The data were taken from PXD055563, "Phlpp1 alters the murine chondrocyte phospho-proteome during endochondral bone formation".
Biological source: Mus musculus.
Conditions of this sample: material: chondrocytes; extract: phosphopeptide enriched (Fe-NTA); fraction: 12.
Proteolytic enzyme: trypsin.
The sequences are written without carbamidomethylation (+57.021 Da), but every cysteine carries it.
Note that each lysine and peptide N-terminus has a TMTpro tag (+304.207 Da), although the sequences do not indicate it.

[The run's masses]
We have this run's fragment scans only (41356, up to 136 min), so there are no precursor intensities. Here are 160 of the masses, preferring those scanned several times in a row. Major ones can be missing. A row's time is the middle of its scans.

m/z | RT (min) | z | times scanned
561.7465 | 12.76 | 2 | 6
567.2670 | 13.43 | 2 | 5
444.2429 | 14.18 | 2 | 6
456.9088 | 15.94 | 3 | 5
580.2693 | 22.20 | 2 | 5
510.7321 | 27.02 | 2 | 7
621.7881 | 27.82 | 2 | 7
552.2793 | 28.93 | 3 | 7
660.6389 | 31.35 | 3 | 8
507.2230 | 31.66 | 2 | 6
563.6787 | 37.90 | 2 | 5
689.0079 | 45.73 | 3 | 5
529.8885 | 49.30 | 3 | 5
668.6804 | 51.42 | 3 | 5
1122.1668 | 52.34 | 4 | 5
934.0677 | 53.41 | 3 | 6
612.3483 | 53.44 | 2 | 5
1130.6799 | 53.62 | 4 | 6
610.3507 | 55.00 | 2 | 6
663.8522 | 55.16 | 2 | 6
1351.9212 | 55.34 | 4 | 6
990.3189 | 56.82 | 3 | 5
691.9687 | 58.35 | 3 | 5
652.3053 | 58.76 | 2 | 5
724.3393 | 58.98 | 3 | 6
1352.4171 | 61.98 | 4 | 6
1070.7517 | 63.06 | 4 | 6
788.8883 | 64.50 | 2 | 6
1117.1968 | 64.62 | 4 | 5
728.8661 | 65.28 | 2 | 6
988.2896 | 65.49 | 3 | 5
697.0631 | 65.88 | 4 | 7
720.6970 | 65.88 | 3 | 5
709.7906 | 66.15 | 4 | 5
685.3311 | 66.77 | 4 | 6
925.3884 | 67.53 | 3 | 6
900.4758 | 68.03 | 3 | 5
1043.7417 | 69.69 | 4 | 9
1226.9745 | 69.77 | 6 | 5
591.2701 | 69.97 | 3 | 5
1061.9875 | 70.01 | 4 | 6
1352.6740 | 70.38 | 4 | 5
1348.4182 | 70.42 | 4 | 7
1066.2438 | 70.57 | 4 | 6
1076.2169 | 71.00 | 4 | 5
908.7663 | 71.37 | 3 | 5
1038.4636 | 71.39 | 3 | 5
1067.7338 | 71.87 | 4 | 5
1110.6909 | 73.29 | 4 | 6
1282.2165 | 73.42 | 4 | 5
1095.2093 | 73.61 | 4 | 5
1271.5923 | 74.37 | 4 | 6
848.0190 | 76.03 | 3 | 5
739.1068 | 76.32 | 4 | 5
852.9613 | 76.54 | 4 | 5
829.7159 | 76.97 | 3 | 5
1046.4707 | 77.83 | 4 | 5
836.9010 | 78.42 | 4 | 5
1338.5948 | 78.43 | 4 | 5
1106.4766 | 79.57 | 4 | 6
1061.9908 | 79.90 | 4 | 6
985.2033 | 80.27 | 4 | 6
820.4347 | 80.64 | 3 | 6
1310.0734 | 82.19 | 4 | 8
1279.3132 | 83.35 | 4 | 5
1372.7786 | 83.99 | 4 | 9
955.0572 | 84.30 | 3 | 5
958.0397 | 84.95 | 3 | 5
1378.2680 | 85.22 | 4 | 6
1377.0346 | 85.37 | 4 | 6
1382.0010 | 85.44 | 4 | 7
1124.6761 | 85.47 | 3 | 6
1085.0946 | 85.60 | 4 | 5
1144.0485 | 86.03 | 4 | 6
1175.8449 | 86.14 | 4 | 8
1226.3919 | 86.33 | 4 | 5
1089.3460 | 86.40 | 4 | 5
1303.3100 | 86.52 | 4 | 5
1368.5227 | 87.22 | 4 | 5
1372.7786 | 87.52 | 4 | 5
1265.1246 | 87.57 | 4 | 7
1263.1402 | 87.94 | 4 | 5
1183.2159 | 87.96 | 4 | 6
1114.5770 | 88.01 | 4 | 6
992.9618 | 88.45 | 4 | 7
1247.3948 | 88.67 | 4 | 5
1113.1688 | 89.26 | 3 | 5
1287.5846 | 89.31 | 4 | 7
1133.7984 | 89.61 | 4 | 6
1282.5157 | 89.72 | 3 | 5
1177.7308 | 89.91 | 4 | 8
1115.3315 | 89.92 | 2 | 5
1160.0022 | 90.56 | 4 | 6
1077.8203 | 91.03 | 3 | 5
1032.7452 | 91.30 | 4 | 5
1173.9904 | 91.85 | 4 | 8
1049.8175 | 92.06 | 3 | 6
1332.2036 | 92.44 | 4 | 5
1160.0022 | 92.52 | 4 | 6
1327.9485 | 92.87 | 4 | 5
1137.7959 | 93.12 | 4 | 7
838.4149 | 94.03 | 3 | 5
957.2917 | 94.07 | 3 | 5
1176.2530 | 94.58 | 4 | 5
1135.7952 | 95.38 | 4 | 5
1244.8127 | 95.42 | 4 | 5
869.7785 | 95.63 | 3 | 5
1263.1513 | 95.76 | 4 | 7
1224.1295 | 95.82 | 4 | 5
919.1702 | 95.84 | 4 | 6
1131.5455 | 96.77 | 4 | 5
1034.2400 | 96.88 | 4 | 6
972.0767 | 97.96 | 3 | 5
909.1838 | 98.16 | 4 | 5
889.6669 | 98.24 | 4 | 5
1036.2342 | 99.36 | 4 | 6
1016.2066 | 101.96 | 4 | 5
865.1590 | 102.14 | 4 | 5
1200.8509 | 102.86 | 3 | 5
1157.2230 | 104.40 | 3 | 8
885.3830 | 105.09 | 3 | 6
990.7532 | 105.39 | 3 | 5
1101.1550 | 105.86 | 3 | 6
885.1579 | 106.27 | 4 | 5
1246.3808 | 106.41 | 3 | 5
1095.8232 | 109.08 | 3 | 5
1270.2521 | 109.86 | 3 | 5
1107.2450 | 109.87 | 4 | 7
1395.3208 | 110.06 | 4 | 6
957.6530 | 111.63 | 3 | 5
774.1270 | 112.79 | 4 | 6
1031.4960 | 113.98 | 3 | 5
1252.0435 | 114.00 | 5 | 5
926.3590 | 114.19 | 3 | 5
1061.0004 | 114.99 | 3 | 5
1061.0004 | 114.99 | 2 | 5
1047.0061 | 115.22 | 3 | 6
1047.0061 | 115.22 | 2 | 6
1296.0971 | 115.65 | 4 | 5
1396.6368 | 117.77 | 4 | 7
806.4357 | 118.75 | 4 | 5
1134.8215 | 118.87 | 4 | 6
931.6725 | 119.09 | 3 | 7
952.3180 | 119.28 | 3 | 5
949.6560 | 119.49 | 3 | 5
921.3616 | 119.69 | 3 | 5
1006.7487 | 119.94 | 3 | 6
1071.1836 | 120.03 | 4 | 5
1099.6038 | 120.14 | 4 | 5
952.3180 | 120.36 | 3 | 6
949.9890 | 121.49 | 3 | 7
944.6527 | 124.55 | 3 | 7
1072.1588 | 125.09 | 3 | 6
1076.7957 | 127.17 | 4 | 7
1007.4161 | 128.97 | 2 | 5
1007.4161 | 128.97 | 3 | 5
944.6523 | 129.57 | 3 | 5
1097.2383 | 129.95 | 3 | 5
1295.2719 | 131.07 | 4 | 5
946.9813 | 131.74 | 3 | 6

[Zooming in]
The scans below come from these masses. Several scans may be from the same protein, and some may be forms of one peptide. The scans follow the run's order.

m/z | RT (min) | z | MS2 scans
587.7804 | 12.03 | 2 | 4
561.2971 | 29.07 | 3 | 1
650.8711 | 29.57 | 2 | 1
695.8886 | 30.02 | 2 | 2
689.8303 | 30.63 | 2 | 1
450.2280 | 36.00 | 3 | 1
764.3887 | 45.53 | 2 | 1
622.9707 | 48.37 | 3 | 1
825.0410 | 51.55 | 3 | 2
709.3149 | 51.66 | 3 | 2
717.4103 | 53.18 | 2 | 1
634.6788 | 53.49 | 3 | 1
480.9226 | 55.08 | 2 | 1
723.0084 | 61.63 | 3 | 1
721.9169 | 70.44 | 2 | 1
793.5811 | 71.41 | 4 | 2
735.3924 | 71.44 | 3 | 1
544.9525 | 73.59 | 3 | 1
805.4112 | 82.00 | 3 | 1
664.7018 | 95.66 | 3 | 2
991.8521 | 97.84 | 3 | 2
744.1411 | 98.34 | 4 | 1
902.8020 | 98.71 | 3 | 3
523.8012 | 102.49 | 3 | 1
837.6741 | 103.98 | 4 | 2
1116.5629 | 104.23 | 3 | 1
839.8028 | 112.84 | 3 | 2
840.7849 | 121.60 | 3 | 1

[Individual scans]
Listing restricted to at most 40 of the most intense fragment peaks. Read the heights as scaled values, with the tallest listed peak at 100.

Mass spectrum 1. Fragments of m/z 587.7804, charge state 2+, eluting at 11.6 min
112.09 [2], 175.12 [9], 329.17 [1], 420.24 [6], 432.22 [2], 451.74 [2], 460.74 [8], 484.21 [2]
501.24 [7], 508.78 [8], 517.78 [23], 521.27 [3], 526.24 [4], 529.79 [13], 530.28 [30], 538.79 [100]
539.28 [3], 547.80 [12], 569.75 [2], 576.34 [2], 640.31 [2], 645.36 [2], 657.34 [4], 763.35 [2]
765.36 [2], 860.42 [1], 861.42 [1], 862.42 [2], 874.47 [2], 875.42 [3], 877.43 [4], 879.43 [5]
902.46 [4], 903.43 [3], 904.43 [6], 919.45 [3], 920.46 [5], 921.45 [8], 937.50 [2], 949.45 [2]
Top candidate: DRS[Phospho]AEGR
Posterior probability: 98%
Fragment matches: y(1) +R (175.12) | y(4) +AEG (432.22) | b(1) +D (420.24) | b(2) +R (576.34) | y(5)-H3PO4 (501.24) | y(6)-H3PO4 (657.34) | y(6)-H3PO4^2 (329.17) | b(3)-H3PO4 (645.36) | b(6)-H3PO4 (902.46) | b(6)-H3PO4^2 (451.74) | p-H3PO4^2 (538.79) | Imm-R-NH3 (112.09)

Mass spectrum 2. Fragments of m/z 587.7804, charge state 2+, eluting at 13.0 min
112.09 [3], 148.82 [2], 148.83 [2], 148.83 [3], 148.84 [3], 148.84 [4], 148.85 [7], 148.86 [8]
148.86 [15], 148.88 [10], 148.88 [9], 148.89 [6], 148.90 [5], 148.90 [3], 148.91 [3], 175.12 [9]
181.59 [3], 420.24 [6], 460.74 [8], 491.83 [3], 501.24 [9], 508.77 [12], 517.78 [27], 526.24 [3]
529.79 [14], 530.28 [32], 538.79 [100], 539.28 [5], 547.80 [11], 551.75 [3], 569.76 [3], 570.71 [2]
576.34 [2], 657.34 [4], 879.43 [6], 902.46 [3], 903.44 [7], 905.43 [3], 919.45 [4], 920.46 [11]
Same precursor as scan 1. Shared peaks include that scan's b(1), b(2) and y(1).
Top candidate: DRS[Phospho]AEGR
Posterior probability: 90%
Fragment matches: y(1) +R (175.12) | b(1) +D (420.24) | b(2) +R (576.34) | y(5)-H3PO4 (501.24) | y(6)-H3PO4 (657.34) | b(6)-H3PO4 (902.46) | p-H3PO4^2 (538.79) | Imm-R-NH3 (112.09)

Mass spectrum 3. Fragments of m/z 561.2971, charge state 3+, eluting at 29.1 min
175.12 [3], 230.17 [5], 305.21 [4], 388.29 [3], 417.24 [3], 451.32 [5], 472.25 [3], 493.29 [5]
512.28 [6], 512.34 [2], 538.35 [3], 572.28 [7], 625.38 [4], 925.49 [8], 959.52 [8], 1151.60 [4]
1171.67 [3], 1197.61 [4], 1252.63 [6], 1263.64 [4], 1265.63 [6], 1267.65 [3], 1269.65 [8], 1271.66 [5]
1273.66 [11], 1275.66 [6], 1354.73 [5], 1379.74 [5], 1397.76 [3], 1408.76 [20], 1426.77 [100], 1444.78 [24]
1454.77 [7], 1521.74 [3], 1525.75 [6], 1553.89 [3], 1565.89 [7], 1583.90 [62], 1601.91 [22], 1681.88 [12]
Top candidate: STPSRGS[Phospho]SSK
Posterior probability: 80%
Not ruled out: STPS[Phospho]RGSSSK (prob. 5%); none of these (prob. 15%)
The site of the modification is ambiguous.
Fragment matches (first sequence): y(1) +K (451.32) | y(2) +S (538.35) | y(3) +S (625.38) | b(2) +ST (493.29) | b(5)^2 +PSR (417.24) | b(7)-H3PO4 (959.52) | p (1681.88) | whole tag (305.21)

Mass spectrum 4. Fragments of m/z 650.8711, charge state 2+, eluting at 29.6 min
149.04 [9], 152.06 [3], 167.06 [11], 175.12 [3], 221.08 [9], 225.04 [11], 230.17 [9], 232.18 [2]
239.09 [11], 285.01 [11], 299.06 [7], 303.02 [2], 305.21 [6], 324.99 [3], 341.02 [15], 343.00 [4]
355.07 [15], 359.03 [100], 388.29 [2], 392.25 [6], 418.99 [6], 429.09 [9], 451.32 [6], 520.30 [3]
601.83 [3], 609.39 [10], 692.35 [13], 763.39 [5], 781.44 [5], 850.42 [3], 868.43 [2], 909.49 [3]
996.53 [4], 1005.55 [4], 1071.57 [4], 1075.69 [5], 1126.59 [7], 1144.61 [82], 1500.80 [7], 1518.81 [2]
Top candidate: SQGDASK
Posterior probability: 90%
Fragment matches: y(1) +K (451.32) | y(3) +AS (609.39) | y(5) +GD (781.44) | y(6) +Q (909.49) | b(1) +S (392.25) | b(2) +Q (520.30) | b(4) +GD (692.35) | b(5) +A (763.39) | b(6) +S (850.42) | whole tag (305.21)

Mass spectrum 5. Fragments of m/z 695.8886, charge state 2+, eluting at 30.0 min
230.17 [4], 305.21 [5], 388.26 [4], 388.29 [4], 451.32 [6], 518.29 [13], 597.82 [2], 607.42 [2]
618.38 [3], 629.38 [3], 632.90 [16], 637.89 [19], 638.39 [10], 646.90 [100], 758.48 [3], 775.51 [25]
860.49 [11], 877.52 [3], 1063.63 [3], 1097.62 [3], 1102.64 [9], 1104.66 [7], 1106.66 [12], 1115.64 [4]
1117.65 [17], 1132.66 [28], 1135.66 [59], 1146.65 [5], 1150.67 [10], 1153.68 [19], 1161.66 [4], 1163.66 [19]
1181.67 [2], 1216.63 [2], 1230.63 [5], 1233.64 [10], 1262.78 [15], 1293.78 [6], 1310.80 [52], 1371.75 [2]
Top candidate: GST[Phospho]GPRK
Posterior probability: 50%
Not ruled out: GS[Phospho]TGPRK (prob. 35%)
The site of the modification is ambiguous.
Fragment matches (first sequence): y(1) +K (451.32) | y(2) +R (607.42) | p-H3PO4^2 (646.90) | whole tag (305.21)

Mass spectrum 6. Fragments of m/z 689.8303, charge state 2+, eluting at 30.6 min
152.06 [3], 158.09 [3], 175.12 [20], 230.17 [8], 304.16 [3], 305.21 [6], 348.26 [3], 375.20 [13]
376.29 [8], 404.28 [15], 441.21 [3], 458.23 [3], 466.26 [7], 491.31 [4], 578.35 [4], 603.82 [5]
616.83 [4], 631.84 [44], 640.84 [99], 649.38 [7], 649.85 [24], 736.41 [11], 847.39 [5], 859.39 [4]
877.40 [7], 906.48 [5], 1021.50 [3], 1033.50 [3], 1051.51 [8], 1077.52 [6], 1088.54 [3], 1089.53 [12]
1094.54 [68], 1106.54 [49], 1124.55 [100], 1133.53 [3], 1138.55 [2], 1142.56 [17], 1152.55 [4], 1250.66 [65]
Top candidate: VSSASST[Phospho]AER
Posterior probability: 85%
Not ruled out: VSSASS[Phospho]TAER (prob. 15%)
The site of the modification is ambiguous.
Fragment matches (first sequence): y(1) +R (175.12) | y(2) +E (304.16) | y(3) +A (375.20) | b(1) +V (404.28) | b(2) +S (491.31) | b(3) +S (578.35) | b(4) +A (649.38) | b(5) +S (736.41) | y(1)-NH3 (158.09) | y(4)-H3PO4 (458.23) | y(9)-H3PO4 (877.40) | b(7)-H3PO4 (906.48) | a(1) (376.29) | p-H3PO4^2 (640.84) | whole tag (305.21)

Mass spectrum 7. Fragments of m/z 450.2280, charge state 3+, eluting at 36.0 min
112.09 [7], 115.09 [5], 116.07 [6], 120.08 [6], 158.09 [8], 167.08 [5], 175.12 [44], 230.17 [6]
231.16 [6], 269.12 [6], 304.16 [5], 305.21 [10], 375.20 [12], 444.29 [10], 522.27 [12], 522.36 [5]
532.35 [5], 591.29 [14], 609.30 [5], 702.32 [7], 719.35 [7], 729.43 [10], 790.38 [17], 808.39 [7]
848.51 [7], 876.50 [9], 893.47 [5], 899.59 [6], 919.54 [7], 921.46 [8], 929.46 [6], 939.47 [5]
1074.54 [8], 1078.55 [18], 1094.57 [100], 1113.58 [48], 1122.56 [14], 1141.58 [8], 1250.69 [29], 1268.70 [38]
Top candidate: RAQS[Phospho]FAER
Posterior probability: 99%
Fragment matches: y(1) +R (175.12) | y(2) +E (304.16) | y(3) +A (375.20) | y(4) +F (522.27) | b(1)^2 +R (231.16) | b(2) +A (532.35) | y(1)-NH3 (158.09) | y(5)-H3PO4 (591.29) | y(6)-H3PO4 (719.35) | y(7)-H3PO4 (790.38) | b(4)-H3PO4 (729.43) | b(5)-H3PO4 (876.50) | Imm-R-NH3 (112.09) | Imm-F (120.08) | whole tag (305.21)

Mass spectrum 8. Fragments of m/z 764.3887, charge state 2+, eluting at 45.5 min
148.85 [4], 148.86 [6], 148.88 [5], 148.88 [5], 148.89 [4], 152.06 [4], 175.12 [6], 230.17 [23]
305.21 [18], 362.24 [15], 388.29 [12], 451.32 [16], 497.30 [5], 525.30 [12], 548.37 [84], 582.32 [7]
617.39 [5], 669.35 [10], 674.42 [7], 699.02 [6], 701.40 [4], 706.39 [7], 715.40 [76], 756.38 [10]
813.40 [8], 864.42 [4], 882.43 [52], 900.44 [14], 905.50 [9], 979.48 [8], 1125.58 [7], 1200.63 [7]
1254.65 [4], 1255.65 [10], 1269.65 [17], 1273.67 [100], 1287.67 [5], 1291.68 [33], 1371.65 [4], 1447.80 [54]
Top candidate: GYGSSGS[Phospho]PK
Posterior probability: 99%
Fragment matches: y(1) +K (451.32) | y(2) +P (548.37) | b(1) +G (362.24) | b(2) +Y (525.30) | b(3) +G (582.32) | b(4) +S (669.35) | b(5) +S (756.38) | b(6) +G (813.40) | y(3)-H3PO4 (617.39) | y(4)-H3PO4 (674.42) | y(7)-H3PO4 (905.50) | b(7)-H3PO4 (882.43) | b(8)-H3PO4 (979.48) | a(2) (497.30) | p-H3PO4^2 (715.40) | whole tag (305.21)

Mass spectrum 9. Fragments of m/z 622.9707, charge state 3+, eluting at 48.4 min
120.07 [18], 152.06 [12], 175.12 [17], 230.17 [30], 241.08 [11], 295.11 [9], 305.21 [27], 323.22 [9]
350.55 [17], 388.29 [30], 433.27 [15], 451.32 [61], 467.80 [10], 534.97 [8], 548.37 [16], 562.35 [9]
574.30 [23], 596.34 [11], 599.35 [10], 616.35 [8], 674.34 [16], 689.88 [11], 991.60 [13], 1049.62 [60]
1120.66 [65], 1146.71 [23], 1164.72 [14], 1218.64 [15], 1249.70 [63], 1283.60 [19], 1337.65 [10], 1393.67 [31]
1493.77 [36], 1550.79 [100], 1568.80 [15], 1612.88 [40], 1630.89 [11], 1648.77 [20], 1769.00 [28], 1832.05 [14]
Top candidate: QKS[Phospho]DAEEDGVT
Posterior probability: 99%
Fragment matches: y(1) +T (120.07) | b(1) +Q (433.27) | b(4)^2 +KS[Phospho]D (574.30) | b(5) +A (1218.64) | b(6)^2 +E (674.34) | b(9) +EDG (1648.77) | b(3)-H3PO4^2 (467.80) | b(4)-H3PO4 (1049.62) | b(5)-H3PO4 (1120.66) | b(6)-H3PO4 (1249.70) | b(7)-H3PO4^2 (689.88) | b(8)-H3PO4 (1493.77) | b(9)-H3PO4 (1550.79) | whole tag (305.21)

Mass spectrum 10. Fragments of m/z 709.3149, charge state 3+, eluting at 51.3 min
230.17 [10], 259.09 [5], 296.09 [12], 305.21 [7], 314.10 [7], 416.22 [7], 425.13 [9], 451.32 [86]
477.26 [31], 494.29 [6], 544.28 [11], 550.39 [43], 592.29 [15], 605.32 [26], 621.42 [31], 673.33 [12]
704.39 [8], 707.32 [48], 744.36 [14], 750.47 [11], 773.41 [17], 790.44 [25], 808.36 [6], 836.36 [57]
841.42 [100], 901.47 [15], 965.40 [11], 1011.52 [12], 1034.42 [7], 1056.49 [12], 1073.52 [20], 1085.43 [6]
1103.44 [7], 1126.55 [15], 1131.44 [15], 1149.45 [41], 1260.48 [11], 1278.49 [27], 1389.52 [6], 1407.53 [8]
Top candidate: GDDDEES[Phospho]DEEAVK
Posterior probability: 99%
Fragment matches: y(1) +K (451.32) | y(2) +V (550.39) | y(3) +A (621.42) | y(4) +E (750.47) | b(2) +GD (477.26) | b(3) +D (592.29) | b(4) +D (707.32) | b(5) +E (836.36) | b(6) +E (965.40) | b(7)-H3PO4 (1034.42) | b(8)-H3PO4 (1149.45) | b(9)-H3PO4 (1278.49) | b(10)-H3PO4 (1407.53) | a(5) (808.36) | internal EE (259.09) | whole tag (305.21)

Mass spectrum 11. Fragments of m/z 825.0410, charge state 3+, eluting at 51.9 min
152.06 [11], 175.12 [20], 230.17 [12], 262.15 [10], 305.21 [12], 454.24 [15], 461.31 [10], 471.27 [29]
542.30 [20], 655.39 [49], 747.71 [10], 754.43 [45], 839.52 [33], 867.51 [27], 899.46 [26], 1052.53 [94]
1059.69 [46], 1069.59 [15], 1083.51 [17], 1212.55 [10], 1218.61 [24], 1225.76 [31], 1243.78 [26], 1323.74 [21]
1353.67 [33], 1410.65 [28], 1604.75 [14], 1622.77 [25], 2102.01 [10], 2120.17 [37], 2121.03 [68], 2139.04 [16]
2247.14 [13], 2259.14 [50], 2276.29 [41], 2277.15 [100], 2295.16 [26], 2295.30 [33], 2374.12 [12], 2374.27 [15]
Top candidate: RHSS[Phospho]LPTES[Phospho]DEDIAPAQR
Posterior probability: 55%
Not ruled out: RHS[Phospho]SLPTES[Phospho]DEDIAPAQR (prob. 35%)
The site of the modification is ambiguous.
Fragment matches (first sequence): y(1) +R (175.12) | y(4) +PAQ (471.27) | y(5) +A (542.30) | y(6) +I (655.39) | y(8) +ED (899.46) | b(1) +R (461.31) | y(4)-NH3 (454.24) | y(10)-H3PO4 (1083.51) | y(11)-H3PO4 (1212.55) | y(13)-H3PO4 (1410.65) | b(4)-H3PO4 (754.43) | b(5)-H3PO4 (867.51) | whole tag (305.21)

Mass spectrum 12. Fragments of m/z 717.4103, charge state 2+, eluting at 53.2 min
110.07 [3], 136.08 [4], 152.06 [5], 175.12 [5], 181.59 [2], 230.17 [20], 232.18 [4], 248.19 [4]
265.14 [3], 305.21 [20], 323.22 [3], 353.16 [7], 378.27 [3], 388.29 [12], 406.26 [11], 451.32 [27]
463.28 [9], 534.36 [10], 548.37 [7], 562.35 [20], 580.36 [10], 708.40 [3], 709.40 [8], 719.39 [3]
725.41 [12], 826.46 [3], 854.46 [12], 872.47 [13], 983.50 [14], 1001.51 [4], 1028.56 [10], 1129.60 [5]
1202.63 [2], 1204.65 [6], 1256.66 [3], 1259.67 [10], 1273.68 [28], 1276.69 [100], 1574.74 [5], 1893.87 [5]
Top candidate: TGVYEEK
Posterior probability: 99%
Fragment matches: y(1) +K (451.32) | y(2) +E (580.36) | y(3) +E (709.40) | y(4) +Y (872.47) | y(6) +GV (1028.56) | b(1) +T (406.26) | b(2) +G (463.28) | b(3) +V (562.35) | b(4) +Y (725.41) | b(5) +E (854.46) | b(6) +E (983.50) | a(1) (378.27) | a(3) (534.36) | a(5) (826.46) | p-H2O^2 (708.40) | Imm-Y (136.08) | whole tag (305.21)

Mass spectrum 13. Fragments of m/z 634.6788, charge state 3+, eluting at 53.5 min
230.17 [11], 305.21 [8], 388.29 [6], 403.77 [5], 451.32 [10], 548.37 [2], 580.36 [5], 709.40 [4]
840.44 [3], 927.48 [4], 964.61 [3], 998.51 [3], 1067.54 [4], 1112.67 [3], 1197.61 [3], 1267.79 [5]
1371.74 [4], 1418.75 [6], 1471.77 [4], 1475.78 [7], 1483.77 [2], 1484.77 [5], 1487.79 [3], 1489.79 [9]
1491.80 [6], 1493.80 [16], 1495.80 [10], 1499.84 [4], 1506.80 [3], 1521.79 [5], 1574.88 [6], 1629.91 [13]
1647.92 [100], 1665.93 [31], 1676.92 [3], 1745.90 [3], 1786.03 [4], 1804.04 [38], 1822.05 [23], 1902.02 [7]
Top candidate: KS[Phospho]ASMEEK
Posterior probability: 90%
Fragment matches: y(1) +K (451.32) | y(2) +E (580.36) | y(3) +E (709.40) | y(4) +M (840.44) | y(5) +S (927.48) | y(6) +A (998.51) | y(7)-H3PO4 (1067.54) | b(2)-H3PO4^2 (403.77) | b(4)-H3PO4 (964.61) | p (1902.02) | whole tag (305.21)

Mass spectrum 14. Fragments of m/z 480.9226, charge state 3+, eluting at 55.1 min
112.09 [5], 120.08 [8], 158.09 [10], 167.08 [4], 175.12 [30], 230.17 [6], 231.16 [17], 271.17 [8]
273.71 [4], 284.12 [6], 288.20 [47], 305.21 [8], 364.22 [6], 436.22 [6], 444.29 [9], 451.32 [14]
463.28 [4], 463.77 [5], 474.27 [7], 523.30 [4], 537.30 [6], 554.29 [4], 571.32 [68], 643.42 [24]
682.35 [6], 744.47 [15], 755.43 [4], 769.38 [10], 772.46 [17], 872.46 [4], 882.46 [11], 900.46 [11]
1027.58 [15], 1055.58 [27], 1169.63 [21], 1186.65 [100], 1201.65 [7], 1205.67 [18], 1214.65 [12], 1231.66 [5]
Top candidate: RLS[Phospho]EPGELR
Posterior probability: 99%
Fragment matches: y(1) +R (175.12) | y(2) +L (288.20) | y(4) +GE (474.27) | y(5) +P (571.32) | b(1)^2 +R (231.16) | y(1)-NH3 (158.09) | y(2)-NH3 (271.17) | y(5)-NH3 (554.29) | y(6)-H2O (682.35) | y(7)-H3PO4 (769.38) | y(8)-H3PO4 (882.46) | b(3)-H3PO4 (643.42) | b(4)-H3PO4 (772.46) | b(6)-H3PO4^2 (463.77) | b(7)-H3PO4 (1055.58) | internal EPG (284.12) | Imm-R-NH3 (112.09) | whole tag (305.21)

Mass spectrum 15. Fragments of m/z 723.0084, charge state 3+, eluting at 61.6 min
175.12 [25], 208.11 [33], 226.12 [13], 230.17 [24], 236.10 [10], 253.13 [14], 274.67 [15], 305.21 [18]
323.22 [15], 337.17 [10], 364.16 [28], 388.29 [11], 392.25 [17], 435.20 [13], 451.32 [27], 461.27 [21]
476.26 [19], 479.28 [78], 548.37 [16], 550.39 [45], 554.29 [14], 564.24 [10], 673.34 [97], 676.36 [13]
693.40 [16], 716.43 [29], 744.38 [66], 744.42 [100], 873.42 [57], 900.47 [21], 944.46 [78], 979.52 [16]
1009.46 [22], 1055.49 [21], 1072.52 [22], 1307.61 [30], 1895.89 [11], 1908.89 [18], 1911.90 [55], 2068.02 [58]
Top candidate: SSPPASS[Phospho]PQAEAPTGGWR
Posterior probability: 70%
Not ruled out: SSPPAS[Phospho]SPQAEAPTGGWR (prob. 25%)
The site of the modification is ambiguous.
Fragment matches (first sequence): y(1) +R (175.12) | y(6) (673.34) | y(6)^2 (337.17) | y(7) +A (744.38) | y(8) +E (873.42) | y(9) +A (944.46) | y(10) +Q (1072.52) | b(1) +S (392.25) | b(2) +S (479.28) | b(5) +PPA (744.42) | y(10)-NH3 (1055.49) | b(2)-H2O (461.27) | b(7)-H3PO4 (900.47) | a(5) (716.43) | internal PQ (226.12) | whole tag (305.21)

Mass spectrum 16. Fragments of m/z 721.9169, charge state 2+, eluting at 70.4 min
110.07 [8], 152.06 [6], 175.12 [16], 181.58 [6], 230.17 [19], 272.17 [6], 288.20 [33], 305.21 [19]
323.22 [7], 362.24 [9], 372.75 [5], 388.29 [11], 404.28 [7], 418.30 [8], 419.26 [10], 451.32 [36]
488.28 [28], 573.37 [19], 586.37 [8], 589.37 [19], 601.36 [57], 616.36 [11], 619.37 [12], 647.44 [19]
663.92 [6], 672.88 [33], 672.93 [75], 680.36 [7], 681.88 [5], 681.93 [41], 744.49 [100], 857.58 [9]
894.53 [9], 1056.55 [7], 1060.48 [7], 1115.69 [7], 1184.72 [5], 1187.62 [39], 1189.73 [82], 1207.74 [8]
Top candidate: GGS[Phospho]LPPVK
Posterior probability: 99%
Fragment matches: y(1) +K (451.32) | y(3) +PV (647.44) | y(4) +P (744.49) | y(4)^2 (372.75) | y(5) +L (857.58) | b(1) +G (362.24) | b(2) +G (419.26) | b(3)-H3PO4 (488.28) | b(4)-H3PO4 (601.36) | b(7)-H3PO4 (894.53) | p-H3PO4^2 (672.93) | whole tag (305.21)

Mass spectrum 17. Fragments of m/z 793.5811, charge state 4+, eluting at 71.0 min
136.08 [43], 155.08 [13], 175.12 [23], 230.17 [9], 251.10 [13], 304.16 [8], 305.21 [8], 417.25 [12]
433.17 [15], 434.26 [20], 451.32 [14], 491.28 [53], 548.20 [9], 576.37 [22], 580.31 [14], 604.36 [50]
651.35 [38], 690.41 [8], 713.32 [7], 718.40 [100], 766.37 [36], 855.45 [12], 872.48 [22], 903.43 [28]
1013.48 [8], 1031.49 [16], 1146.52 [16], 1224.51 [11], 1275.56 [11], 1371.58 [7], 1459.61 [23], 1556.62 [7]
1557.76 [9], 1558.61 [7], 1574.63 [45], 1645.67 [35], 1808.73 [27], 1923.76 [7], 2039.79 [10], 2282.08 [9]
Top candidate: EGINPGYDDYADS[Phospho]DEDQHDAYLER
Posterior probability: 99%
Fragment matches: y(1) +R (175.12) | y(2) +E (304.16) | y(3) +L (417.25) | y(4) +Y (580.31) | y(5) +A (651.35) | y(6) +D (766.37) | y(7) +H (903.43) | y(8) +Q (1031.49) | y(9) +D (1146.52) | y(10) +E (1275.56) | b(1) +E (434.26) | b(2) +G (491.28) | b(3) +I (604.36) | b(4) +N (718.40) | b(6) +PG (872.48) | y(8)-H2O (1013.48) | y(12)-H3PO4 (1459.61) | y(13)-H3PO4 (1574.63) | y(14)-H3PO4 (1645.67) | y(15)-H3PO4 (1808.73) | y(16)-H3PO4 (1923.76) | b(6)-NH3 (855.45) | a(3) (576.37) | a(4) (690.41) | internal PG (155.08) | internal PGYD (433.17) | internal PGYDD (548.20) | Imm-Y (136.08) | whole tag (305.21)

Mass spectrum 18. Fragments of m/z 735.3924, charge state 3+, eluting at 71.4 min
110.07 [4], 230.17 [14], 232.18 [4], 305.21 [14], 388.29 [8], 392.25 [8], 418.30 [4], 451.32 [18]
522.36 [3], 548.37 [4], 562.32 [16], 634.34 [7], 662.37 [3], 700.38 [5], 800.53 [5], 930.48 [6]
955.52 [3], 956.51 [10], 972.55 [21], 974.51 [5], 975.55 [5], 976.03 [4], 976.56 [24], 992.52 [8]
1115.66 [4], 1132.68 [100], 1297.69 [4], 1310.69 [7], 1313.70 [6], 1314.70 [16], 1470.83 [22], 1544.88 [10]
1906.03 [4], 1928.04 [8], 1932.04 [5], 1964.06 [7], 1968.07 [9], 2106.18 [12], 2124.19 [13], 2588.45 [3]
Top candidate: STS[Phospho]PVTDPSMPIRK
Posterior probability: 80%
Not ruled out: ST[Phospho]SPVTDPSMPIRK (prob. 5%)
The site of the modification is ambiguous.
Fragment matches (first sequence): y(1) +K (451.32) | y(7) (1132.68) | y(11) (1544.88) | b(1) +S (392.25) | y(4)-NH3 (800.53) | y(7)-NH3 (1115.66) | b(3)-H3PO4 (562.32) | b(7)-H3PO4 (974.51) | whole tag (305.21)

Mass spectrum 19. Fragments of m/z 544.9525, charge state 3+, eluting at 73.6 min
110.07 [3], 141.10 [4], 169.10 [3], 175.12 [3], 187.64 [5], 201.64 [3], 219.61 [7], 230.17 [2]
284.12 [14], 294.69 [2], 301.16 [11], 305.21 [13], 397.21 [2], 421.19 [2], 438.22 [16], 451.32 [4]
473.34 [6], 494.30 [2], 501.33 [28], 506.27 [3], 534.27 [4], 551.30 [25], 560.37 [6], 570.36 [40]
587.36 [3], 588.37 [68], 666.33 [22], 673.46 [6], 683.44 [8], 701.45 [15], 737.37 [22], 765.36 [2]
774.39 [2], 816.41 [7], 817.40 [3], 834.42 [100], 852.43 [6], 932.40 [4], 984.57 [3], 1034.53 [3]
Top candidate: PVSIPADLHGS[Phospho]R
Posterior probability: 99%
Fragment matches: y(1) +R (175.12) | y(8) (932.40) | b(2) +PV (501.33) | b(3) +S (588.37) | b(4) +I (701.45) | b(7) +PAD (984.57) | y(3)-H3PO4 (301.16) | y(4)-H3PO4 (438.22) | y(4)-H3PO4^2 (219.61) | y(5)-H3PO4 (551.30) | y(6)-H3PO4 (666.33) | y(7)-H3PO4 (737.37) | y(8)-H3PO4 (834.42) | y(10)-H3PO4 (1034.53) | b(3)-H2O (570.36) | b(4)-H2O (683.44) | a(2) (473.34) | a(3) (560.37) | a(4) (673.46) | internal PA-CO (141.10) | internal PA (169.10) | internal PAD (284.12) | internal IPAD (397.21) | internal PADLH (534.27) | Imm-H (110.07) | whole tag (305.21)

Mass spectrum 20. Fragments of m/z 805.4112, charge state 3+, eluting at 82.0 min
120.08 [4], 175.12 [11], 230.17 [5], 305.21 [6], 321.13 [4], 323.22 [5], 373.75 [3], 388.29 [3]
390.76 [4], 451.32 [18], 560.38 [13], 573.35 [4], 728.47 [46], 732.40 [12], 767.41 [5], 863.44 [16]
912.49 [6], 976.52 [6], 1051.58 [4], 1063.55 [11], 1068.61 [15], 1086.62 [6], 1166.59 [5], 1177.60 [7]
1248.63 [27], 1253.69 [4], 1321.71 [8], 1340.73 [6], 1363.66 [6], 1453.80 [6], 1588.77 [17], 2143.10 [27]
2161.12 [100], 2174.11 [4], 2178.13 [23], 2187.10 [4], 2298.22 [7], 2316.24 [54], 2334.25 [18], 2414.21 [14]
Top candidate: VRVS[Phospho]PQDANSLMANGTLTR
Posterior probability: 99%
Fragment matches: y(1) +R (175.12) | y(7) (732.40) | y(8) +M (863.44) | y(9) +L (976.52) | y(10) +S (1063.55) | y(11) +N (1177.60) | y(12) +A (1248.63) | y(13) +D (1363.66) | y(15) +PQ (1588.77) | b(2) +VR (560.38) | b(7) (1166.59) | b(4)-H3PO4 (728.47) | b(7)-H3PO4 (1068.61) | b(9)-H3PO4 (1253.69) | b(10)-H3PO4 (1340.73) | b(11)-H3PO4 (1453.80) | p (2414.21) | whole tag (305.21)

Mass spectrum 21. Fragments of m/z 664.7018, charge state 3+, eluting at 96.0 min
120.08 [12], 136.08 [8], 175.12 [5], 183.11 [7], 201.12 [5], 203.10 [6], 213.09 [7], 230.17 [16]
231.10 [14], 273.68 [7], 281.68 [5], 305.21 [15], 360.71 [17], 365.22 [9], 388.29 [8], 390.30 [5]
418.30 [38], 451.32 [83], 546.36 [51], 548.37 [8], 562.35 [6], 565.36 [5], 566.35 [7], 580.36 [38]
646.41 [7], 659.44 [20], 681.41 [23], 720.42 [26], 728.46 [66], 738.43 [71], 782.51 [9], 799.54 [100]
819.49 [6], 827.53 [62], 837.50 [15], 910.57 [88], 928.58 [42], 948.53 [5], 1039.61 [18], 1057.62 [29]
Top candidate: LQLS[Phospho]VTEVGTEK
Posterior probability: 98%
Fragment matches: y(1) +K (451.32) | y(2) +E (580.36) | y(3) +T (681.41) | y(4) +G (738.43) | y(5) +V (837.50) | b(1) +L (418.30) | b(2) +Q (546.36) | b(3) +L (659.44) | y(2)-H2O (562.35) | y(2)-H2O^2 (281.68) | y(4)-H2O (720.42) | y(4)-H2O^2 (360.71) | y(5)-H2O (819.49) | y(6)-H2O (948.53) | b(4)-H3PO4 (728.46) | b(5)-H3PO4 (827.53) | b(6)-H3PO4 (928.58) | b(7)-H3PO4 (1057.62) | a(1) (390.30) | internal VT-H2O (183.11) | internal VT (201.12) | internal TE-CO (203.10) | internal TE-H2O (213.09) | internal TE (231.10) | whole tag (305.21)

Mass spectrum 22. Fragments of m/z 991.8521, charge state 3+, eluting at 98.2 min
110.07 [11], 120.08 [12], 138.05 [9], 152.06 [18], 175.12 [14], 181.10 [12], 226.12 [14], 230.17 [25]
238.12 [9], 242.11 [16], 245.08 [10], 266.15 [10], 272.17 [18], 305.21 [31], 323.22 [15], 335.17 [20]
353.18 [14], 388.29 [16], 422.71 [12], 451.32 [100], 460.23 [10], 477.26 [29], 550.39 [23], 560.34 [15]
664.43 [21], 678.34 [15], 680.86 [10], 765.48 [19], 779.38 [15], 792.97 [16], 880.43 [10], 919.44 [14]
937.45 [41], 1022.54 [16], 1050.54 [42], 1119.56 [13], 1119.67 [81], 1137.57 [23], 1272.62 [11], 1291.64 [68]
Top candidate: GDGGSTTGLSAT[Phospho]PPASLPGSLTNVK
Posterior probability: 95%
Fragment matches: y(1) +K (451.32) | y(2) +V (550.39) | y(3) +N (664.43) | y(4) +T (765.48) | y(8) (1119.67) | y(8)^2 (560.34) | y(13)^2 (792.97) | b(2) +GD (477.26) | b(5) +GGS (678.34) | b(6) +T (779.38) | b(7) +T (880.43) | b(8) +G (937.45) | b(9) +L (1050.54) | b(10) +S (1137.57) | b(8)-H2O (919.44) | b(10)-H2O (1119.56) | b(12)-H3PO4 (1291.64) | a(9) (1022.54) | internal PGS (242.11) | internal PPA (266.15) | internal PPAS (353.18) | whole tag (305.21)

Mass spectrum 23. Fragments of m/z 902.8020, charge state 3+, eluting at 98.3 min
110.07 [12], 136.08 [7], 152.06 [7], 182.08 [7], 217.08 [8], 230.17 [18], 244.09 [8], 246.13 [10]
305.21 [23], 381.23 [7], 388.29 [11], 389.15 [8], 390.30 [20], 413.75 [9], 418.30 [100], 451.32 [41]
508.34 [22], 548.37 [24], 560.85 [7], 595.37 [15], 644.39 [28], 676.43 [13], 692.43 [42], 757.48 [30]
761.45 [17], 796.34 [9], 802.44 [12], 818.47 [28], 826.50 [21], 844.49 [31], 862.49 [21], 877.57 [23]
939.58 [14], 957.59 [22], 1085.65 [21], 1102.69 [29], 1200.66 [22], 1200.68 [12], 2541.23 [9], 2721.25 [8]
Top candidate: IPEISIQDM[Oxidation]TAQVTS[Phospho]PSGK
Posterior probability: 99%
Fragment matches: y(1) +K (451.32) | y(2) +G (508.34) | y(3) +S (595.37) | y(4) +P (692.43) | b(1) +I (418.30) | b(3) +PE (644.39) | b(4) +I (757.48) | b(6) +SI (957.59) | b(7) +Q (1085.65) | b(8) +D (1200.68) | y(5)-H3PO4 (761.45) | y(5)-H3PO4^2 (381.23) | y(6)-H3PO4 (862.49) | b(5)-H2O (826.50) | b(6)-H2O (939.58) | a(1) (390.30) | internal QD (244.09) | whole tag (305.21)

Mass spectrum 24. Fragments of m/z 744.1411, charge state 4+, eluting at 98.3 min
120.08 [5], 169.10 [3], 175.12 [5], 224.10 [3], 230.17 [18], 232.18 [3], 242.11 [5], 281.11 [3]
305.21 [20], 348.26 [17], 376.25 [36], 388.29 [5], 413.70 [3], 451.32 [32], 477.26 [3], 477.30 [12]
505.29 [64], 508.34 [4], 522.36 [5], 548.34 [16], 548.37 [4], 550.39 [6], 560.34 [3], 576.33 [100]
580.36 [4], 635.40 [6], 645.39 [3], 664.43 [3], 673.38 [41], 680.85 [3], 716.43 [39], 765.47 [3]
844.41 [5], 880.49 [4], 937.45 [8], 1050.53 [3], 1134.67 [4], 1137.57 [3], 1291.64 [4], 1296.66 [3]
The same neutral mass as scan 22, in a different charge state and at about the same time. The peaks in common include scan 22's b(8), b(9), b(10), y(1), y(2), y(3), y(4) and y(8)^2.
Top candidate: GDGGSTTGLSAT[Phospho]PPASLPGSLTNVK
Posterior probability: 60%
Not ruled out: GDGGSTTGLSATPPAS[Phospho]LPGSLTNVK (prob. 25%); none of these (prob. 15%)
The site of the modification is ambiguous.
Fragment matches (first sequence): y(1) +K (451.32) | y(2) +V (550.39) | y(3) +N (664.43) | y(4) +T (765.47) | y(8)^2 (560.34) | b(2) +GD (477.26) | b(8) (937.45) | b(9) +L (1050.53) | b(10) +S (1137.57) | b(12)-H3PO4 (1291.64) | whole tag (305.21)

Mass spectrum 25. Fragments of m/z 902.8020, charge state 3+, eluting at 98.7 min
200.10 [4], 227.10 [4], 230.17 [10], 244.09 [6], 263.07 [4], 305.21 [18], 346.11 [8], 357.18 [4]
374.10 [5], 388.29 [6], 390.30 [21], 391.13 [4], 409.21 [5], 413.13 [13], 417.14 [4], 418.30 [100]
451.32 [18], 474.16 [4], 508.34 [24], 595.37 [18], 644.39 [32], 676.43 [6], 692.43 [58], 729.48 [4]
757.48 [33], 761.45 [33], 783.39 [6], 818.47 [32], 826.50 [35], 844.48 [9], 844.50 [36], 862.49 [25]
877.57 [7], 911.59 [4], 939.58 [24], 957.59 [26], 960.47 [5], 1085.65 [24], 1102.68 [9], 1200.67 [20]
Same precursor as scan 23 and at about the same time. Recurring here: scan 23's b(4), b(6), b(7), b(8), y(1), y(2), y(3) and y(4).
Top candidate: IPEISIQDM[Oxidation]TAQVTS[Phospho]PSGK
Posterior probability: 98%
Fragment matches: y(1) +K (451.32) | y(2) +G (508.34) | y(3) +S (595.37) | y(4) +P (692.43) | y(6) +TS[Phospho] (960.47) | b(1) +I (418.30) | b(3) +PE (644.39) | b(4) +I (757.48) | b(6) +SI (957.59) | b(7) +Q (1085.65) | b(8) +D (1200.67) | y(5)-H3PO4 (761.45) | y(6)-H3PO4 (862.49) | b(5)-H2O (826.50) | b(6)-H2O (939.58) | a(1) (390.30) | a(4) (729.48) | internal AQ (200.10) | internal PE (227.10) | internal QD (244.09) | internal DM[Oxidation] (263.07) | internal IQD (357.18) | internal QDM[Oxidation] (391.13) | whole tag (305.21)

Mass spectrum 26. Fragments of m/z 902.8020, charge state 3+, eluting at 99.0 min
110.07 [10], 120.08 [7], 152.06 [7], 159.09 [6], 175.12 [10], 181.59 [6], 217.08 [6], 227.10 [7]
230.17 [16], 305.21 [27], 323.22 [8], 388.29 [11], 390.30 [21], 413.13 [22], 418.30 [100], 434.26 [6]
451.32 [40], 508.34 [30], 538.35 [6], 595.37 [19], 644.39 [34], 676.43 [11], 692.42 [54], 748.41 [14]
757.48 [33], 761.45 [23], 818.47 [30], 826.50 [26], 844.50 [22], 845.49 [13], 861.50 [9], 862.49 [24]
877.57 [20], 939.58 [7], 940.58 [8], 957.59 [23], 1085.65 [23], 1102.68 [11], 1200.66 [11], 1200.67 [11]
Same precursor as scan 23. Recurring here: scan 23's b(4), b(6), b(7), b(8), y(1), y(2), y(3) and y(4).
Top candidate: IPEISIQDM[Oxidation]TAQVTS[Phospho]PSGK
Posterior probability: 98%
Fragment matches: y(1) +K (451.32) | y(2) +G (508.34) | y(3) +S (595.37) | y(4) +P (692.42) | b(1) +I (418.30) | b(3) +PE (644.39) | b(4) +I (757.48) | b(6) +SI (957.59) | b(7) +Q (1085.65) | b(8) +D (1200.67) | y(5)-H3PO4 (761.45) | y(6)-H3PO4 (862.49) | b(5)-H2O (826.50) | b(6)-H2O (939.58) | a(1) (390.30) | internal PE (227.10) | whole tag (305.21) | b(6)-H2O isotope (940.58)

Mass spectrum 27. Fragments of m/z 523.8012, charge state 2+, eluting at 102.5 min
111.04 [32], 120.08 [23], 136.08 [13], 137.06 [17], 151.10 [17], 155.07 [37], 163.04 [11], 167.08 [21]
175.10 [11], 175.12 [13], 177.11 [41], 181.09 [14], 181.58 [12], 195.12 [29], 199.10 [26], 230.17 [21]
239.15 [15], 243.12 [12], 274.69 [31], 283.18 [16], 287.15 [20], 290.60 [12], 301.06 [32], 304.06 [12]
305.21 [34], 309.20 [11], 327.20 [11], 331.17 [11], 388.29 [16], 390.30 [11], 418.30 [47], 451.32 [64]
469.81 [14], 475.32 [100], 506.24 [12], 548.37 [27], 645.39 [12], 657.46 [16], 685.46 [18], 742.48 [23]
Top candidate: not identified

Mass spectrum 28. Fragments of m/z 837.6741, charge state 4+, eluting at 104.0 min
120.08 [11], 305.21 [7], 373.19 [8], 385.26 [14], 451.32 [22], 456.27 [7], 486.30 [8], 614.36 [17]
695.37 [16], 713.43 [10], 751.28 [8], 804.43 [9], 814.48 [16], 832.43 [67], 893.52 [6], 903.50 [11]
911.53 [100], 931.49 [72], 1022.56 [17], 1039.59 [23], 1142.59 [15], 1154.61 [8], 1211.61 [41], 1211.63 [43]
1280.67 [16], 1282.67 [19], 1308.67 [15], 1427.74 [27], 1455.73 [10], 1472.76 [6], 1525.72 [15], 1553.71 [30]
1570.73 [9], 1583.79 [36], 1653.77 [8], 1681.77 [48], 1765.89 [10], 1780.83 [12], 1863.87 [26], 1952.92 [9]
Top candidate: FGGEHVPNS[Phospho]PFQVTALAGDQPTVQTPLR
Posterior probability: 99%
Fragment matches: y(3) +PLR (385.26) | y(4) +T (486.30) | y(5) +Q (614.36) | y(6) +V (713.43) | y(7) +T (814.48) | y(8) +P (911.53) | y(8)^2 (456.27) | y(9) +Q (1039.59) | y(10) +D (1154.61) | y(11) +G (1211.63) | y(12) +A (1282.67) | b(4) (695.37) | b(5) +H (832.43) | b(6) +V (931.49) | b(8) +PN (1142.59) | b(11) +S[Phospho]PF (1553.71) | b(12) +Q (1681.77) | b(13) +V (1780.83) | b(15) +TA (1952.92) | y(8)-H2O (893.52) | y(9)-NH3 (1022.56) | b(9)-H3PO4 (1211.61) | b(10)-H3PO4 (1308.67) | b(11)-H3PO4 (1455.73) | b(12)-H3PO4 (1583.79) | b(14)-H2O (1863.87) | a(5) (804.43) | a(6) (903.50) | a(11) (1525.72) | a(12) (1653.77) | internal PFQ (373.19) | internal PNS[Phospho]PFQ (751.28) | Imm-F (120.08) | whole tag (305.21)

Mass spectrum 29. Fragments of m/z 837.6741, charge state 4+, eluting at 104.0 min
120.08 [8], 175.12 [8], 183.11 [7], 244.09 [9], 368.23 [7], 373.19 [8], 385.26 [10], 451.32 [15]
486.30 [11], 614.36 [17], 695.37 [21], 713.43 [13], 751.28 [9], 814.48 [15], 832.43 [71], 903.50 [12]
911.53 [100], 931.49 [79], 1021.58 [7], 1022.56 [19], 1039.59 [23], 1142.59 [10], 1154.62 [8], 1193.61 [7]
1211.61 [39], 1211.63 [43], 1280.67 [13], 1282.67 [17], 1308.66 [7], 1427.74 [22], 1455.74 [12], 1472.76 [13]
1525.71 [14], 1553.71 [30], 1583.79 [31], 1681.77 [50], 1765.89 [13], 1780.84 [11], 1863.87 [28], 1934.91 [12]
Same precursor as scan 28 and at about the same time. Shared peaks include that scan's y(5), y(6), y(7), y(8), y(9), y(10), y(11) and y(12).
Top candidate: FGGEHVPNS[Phospho]PFQVTALAGDQPTVQTPLR
Posterior probability: 99%
Fragment matches: y(1) +R (175.12) | y(3) +PL (385.26) | y(4) +T (486.30) | y(5) +Q (614.36) | y(6) +V (713.43) | y(7) +T (814.48) | y(8) +P (911.53) | y(9) +Q (1039.59) | y(10) +D (1154.62) | y(11) +G (1211.63) | y(12) +A (1282.67) | b(4) (695.37) | b(5) +H (832.43) | b(6) +V (931.49) | b(8) +PN (1142.59) | b(11) +S[Phospho]PF (1553.71) | b(12) +Q (1681.77) | b(13) +V (1780.84) | y(3)-NH3 (368.23) | y(9)-H2O (1021.58) | y(9)-NH3 (1022.56) | b(9)-H3PO4 (1211.61) | b(10)-H3PO4 (1308.66) | b(11)-H3PO4 (1455.74) | b(12)-H3PO4 (1583.79) | b(14)-H2O (1863.87) | b(15)-H2O (1934.91) | a(6) (903.50) | a(11) (1525.71) | internal DQ (244.09) | internal PFQ (373.19) | internal PNS[Phospho]PFQ (751.28) | Imm-F (120.08)

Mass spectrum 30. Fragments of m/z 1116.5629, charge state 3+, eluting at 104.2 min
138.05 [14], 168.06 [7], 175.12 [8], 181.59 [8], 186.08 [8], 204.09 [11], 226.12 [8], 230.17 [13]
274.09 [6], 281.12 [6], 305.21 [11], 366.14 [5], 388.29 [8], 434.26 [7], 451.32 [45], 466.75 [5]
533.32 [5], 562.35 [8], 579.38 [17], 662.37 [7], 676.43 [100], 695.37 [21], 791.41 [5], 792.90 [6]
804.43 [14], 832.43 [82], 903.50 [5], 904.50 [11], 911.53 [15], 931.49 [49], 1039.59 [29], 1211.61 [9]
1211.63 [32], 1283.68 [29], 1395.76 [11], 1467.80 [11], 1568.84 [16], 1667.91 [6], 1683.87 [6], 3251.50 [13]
Same neutral mass as scan 28, at another charge and at about the same time. Shared peaks include scan 28's b(4), b(5), b(6), y(8), y(9) and y(11).
Top candidate: FGGEHVPNS[Phospho]PFQVTALAGDQPTVQTPLR
Posterior probability: 80%
Not ruled out: FGGEHVPNSPFQVT[Phospho]ALAGDQPTVQTPLR (prob. 10%)
The site of the modification is ambiguous.
Fragment matches (first sequence): y(1) +R (175.12) | y(8) (911.53) | y(9) +Q (1039.59) | y(11) +GD (1211.63) | y(13) +LA (1395.76) | b(4) (695.37) | b(5) +H (832.43) | b(6) +V (931.49) | b(9)-H3PO4 (1211.61) | a(5) (804.43) | a(6) (903.50) | whole tag (305.21)

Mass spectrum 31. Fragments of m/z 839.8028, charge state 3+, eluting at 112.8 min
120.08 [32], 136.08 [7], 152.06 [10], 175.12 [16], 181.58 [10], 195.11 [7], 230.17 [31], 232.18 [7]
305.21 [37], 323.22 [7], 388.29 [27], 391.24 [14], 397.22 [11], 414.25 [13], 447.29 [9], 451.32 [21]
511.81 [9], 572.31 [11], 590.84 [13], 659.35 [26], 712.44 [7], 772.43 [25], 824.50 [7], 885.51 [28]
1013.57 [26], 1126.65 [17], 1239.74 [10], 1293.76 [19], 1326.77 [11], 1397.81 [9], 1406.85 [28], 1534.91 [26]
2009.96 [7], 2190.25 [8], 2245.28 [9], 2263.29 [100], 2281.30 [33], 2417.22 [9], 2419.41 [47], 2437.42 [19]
Top candidate: S[Phospho]KSEASLLQLLSGTPAAR
Posterior probability: 65%
Not ruled out: SKS[Phospho]EASLLQLLSGTPAAR (prob. 35%)
The site of the modification is ambiguous.
Fragment matches (first sequence): y(1) +R (175.12) | y(4) +PAA (414.25) | y(6) +GT (572.31) | y(7) +S (659.35) | y(8) +L (772.43) | y(9) +L (885.51) | y(10) +Q (1013.57) | y(11) +L (1126.65) | y(12) +L (1239.74) | y(13) +S (1326.77) | y(14) +A (1397.81) | y(4)-NH3 (397.22) | b(3)-H3PO4^2 (447.29) | b(4)-H3PO4^2 (511.81) | b(6)-H3PO4^2 (590.84) | b(7)-H3PO4 (1293.76) | b(8)-H3PO4 (1406.85) | b(9)-H3PO4 (1534.91) | b(10)-H3PO4^2 (824.50) | whole tag (305.21)

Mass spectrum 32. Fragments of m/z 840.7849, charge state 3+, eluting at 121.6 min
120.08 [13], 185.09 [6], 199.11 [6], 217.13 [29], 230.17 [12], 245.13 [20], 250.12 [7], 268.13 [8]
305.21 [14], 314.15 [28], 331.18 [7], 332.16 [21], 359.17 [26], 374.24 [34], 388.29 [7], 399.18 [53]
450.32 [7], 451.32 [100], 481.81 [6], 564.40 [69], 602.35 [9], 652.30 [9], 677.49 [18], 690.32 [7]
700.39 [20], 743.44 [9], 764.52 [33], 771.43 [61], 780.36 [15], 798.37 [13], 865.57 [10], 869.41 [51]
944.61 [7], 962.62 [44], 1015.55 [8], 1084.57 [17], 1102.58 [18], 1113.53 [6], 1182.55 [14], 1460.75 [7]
Top candidate: S[Phospho]PTQAPFSPFNPTSLIK
Posterior probability: 99%
Fragment matches: y(1) +K (451.32) | y(2) +I (564.40) | y(3) +L (677.49) | y(4) +S (764.52) | y(5) +T (865.57) | y(6) +P (962.62) | y(6)^2 (481.81) | b(4) (798.37) | b(5) +A (869.41) | b(7) +PF (1113.53) | y(6)-H2O (944.61) | b(3)-H2O (652.30) | b(4)-H3PO4 (700.39) | b(4)-H2O (780.36) | b(5)-H3PO4 (771.43) | b(7)-H3PO4 (1015.55) | b(8)-H3PO4 (1102.58) | b(8)-H2O (1182.55) | b(11)-H3PO4 (1460.75) | internal SP (185.09) | internal PT (199.11) | internal PF-CO (217.13) | internal PF (245.13) | internal PFS-H2O (314.15) | internal PFS (332.16) | internal PFN (359.17) | internal PFSPFN (690.32) | Imm-F (120.08) | whole tag (305.21)

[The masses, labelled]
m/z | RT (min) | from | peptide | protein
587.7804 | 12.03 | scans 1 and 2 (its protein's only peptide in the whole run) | DRS[Phospho]AEGR | Fbxo17 (rests on one peptide)
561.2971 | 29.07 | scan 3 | STPSRGS[Phospho]SSK (site uncertain) | Ssrp1
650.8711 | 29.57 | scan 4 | SQGDASK | Flna
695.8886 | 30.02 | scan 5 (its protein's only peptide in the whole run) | GST[Phospho]GPRK (site uncertain) | Robo2 (rests on one peptide)
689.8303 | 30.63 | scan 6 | VSSASST[Phospho]AER (site uncertain) | Afdn
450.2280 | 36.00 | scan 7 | RAQS[Phospho]FAER | Prpsap2
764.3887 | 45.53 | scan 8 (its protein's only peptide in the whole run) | GYGSSGS[Phospho]PK | Usp6nl (rests on one peptide)
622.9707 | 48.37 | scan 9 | QKS[Phospho]DAEEDGVT | Canx
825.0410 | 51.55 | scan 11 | RHSS[Phospho]LPTES[Phospho]DEDIAPAQR (site uncertain) | Ap3d1
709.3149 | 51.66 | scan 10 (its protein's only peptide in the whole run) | GDDDEES[Phospho]DEEAVK | Prpf3 (rests on one peptide)
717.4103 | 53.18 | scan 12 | TGVYEEK | Canx
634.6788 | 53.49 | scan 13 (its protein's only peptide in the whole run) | KS[Phospho]ASMEEK | Upf2 (rests on one peptide)
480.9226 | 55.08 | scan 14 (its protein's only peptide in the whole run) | RLS[Phospho]EPGELR | Rnf168 (rests on one peptide)
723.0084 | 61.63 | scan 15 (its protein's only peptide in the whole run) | SSPPASS[Phospho]PQAEAPTGGWR (site uncertain) | GRK6 (rests on one peptide)
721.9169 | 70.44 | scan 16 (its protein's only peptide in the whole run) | GGS[Phospho]LPPVK | Mta1 (rests on one peptide)
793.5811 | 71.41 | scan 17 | EGINPGYDDYADS[Phospho]DEDQHDAYLER | Ssrp1
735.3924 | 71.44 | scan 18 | STS[Phospho]PVTDPSMPIRK (site uncertain) | Elf4
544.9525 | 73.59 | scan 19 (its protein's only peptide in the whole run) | PVSIPADLHGS[Phospho]R | Apbb2 (rests on one peptide)
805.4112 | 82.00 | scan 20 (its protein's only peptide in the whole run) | VRVS[Phospho]PQDANSLMANGTLTR | Ctnnd1 (rests on one peptide)
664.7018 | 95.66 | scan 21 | LQLS[Phospho]VTEVGTEK | Afdn
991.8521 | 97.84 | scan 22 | GDGGSTTGLSAT[Phospho]PPASLPGSLTNVK | Braf
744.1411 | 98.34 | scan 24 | GDGGSTTGLSAT[Phospho]PPASLPGSLTNVK (uncertain) | Braf, if the peptide is right
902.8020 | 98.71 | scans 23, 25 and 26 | IPEISIQDM[Oxidation]TAQVTS[Phospho]PSGK | Flna
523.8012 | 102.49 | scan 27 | unknown | -
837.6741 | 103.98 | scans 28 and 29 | FGGEHVPNS[Phospho]PFQVTALAGDQPTVQTPLR | Flna
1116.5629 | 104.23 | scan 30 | FGGEHVPNS[Phospho]PFQVTALAGDQPTVQTPLR (site uncertain) | Flna
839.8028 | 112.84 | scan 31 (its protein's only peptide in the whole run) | S[Phospho]KSEASLLQLLSGTPAAR (site uncertain) | Plekhg5 (rests on one peptide)
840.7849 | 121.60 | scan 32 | S[Phospho]PTQAPFSPFNPTSLIK | Elf4

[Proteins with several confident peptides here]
- Scans 3 and 17: 2 peptides of FACT complex subunit SSRP1 (Ssrp1, Q08943). These scans cover residues 432-455 and 641-650 of its 708 residues.
- Scans 4, 23, 25, 26, 28, 29 and 30: 3 peptides of Filamin-A (Flna, Q8BTM8). These scans cover residues 377-383, 1726-1753 and 2166-2184 of its 2647 residues.
- Scans 6 and 21: 2 peptides of Afadin (Afdn, Q9QZQ1). These scans cover residues 421-432 and 560-569 of its 1820 residues.
- Scans 9 and 12: 2 peptides of Calnexin (Canx, P35564). These scans cover residues 212-218 and 551-561 of its 591 residues.
- Scans 18 and 32: 2 peptides of ETS-related transcription factor Elf-4 (Elf4, Q9Z2U4). These scans cover residues 185-198 and 633-649 of its 655 residues.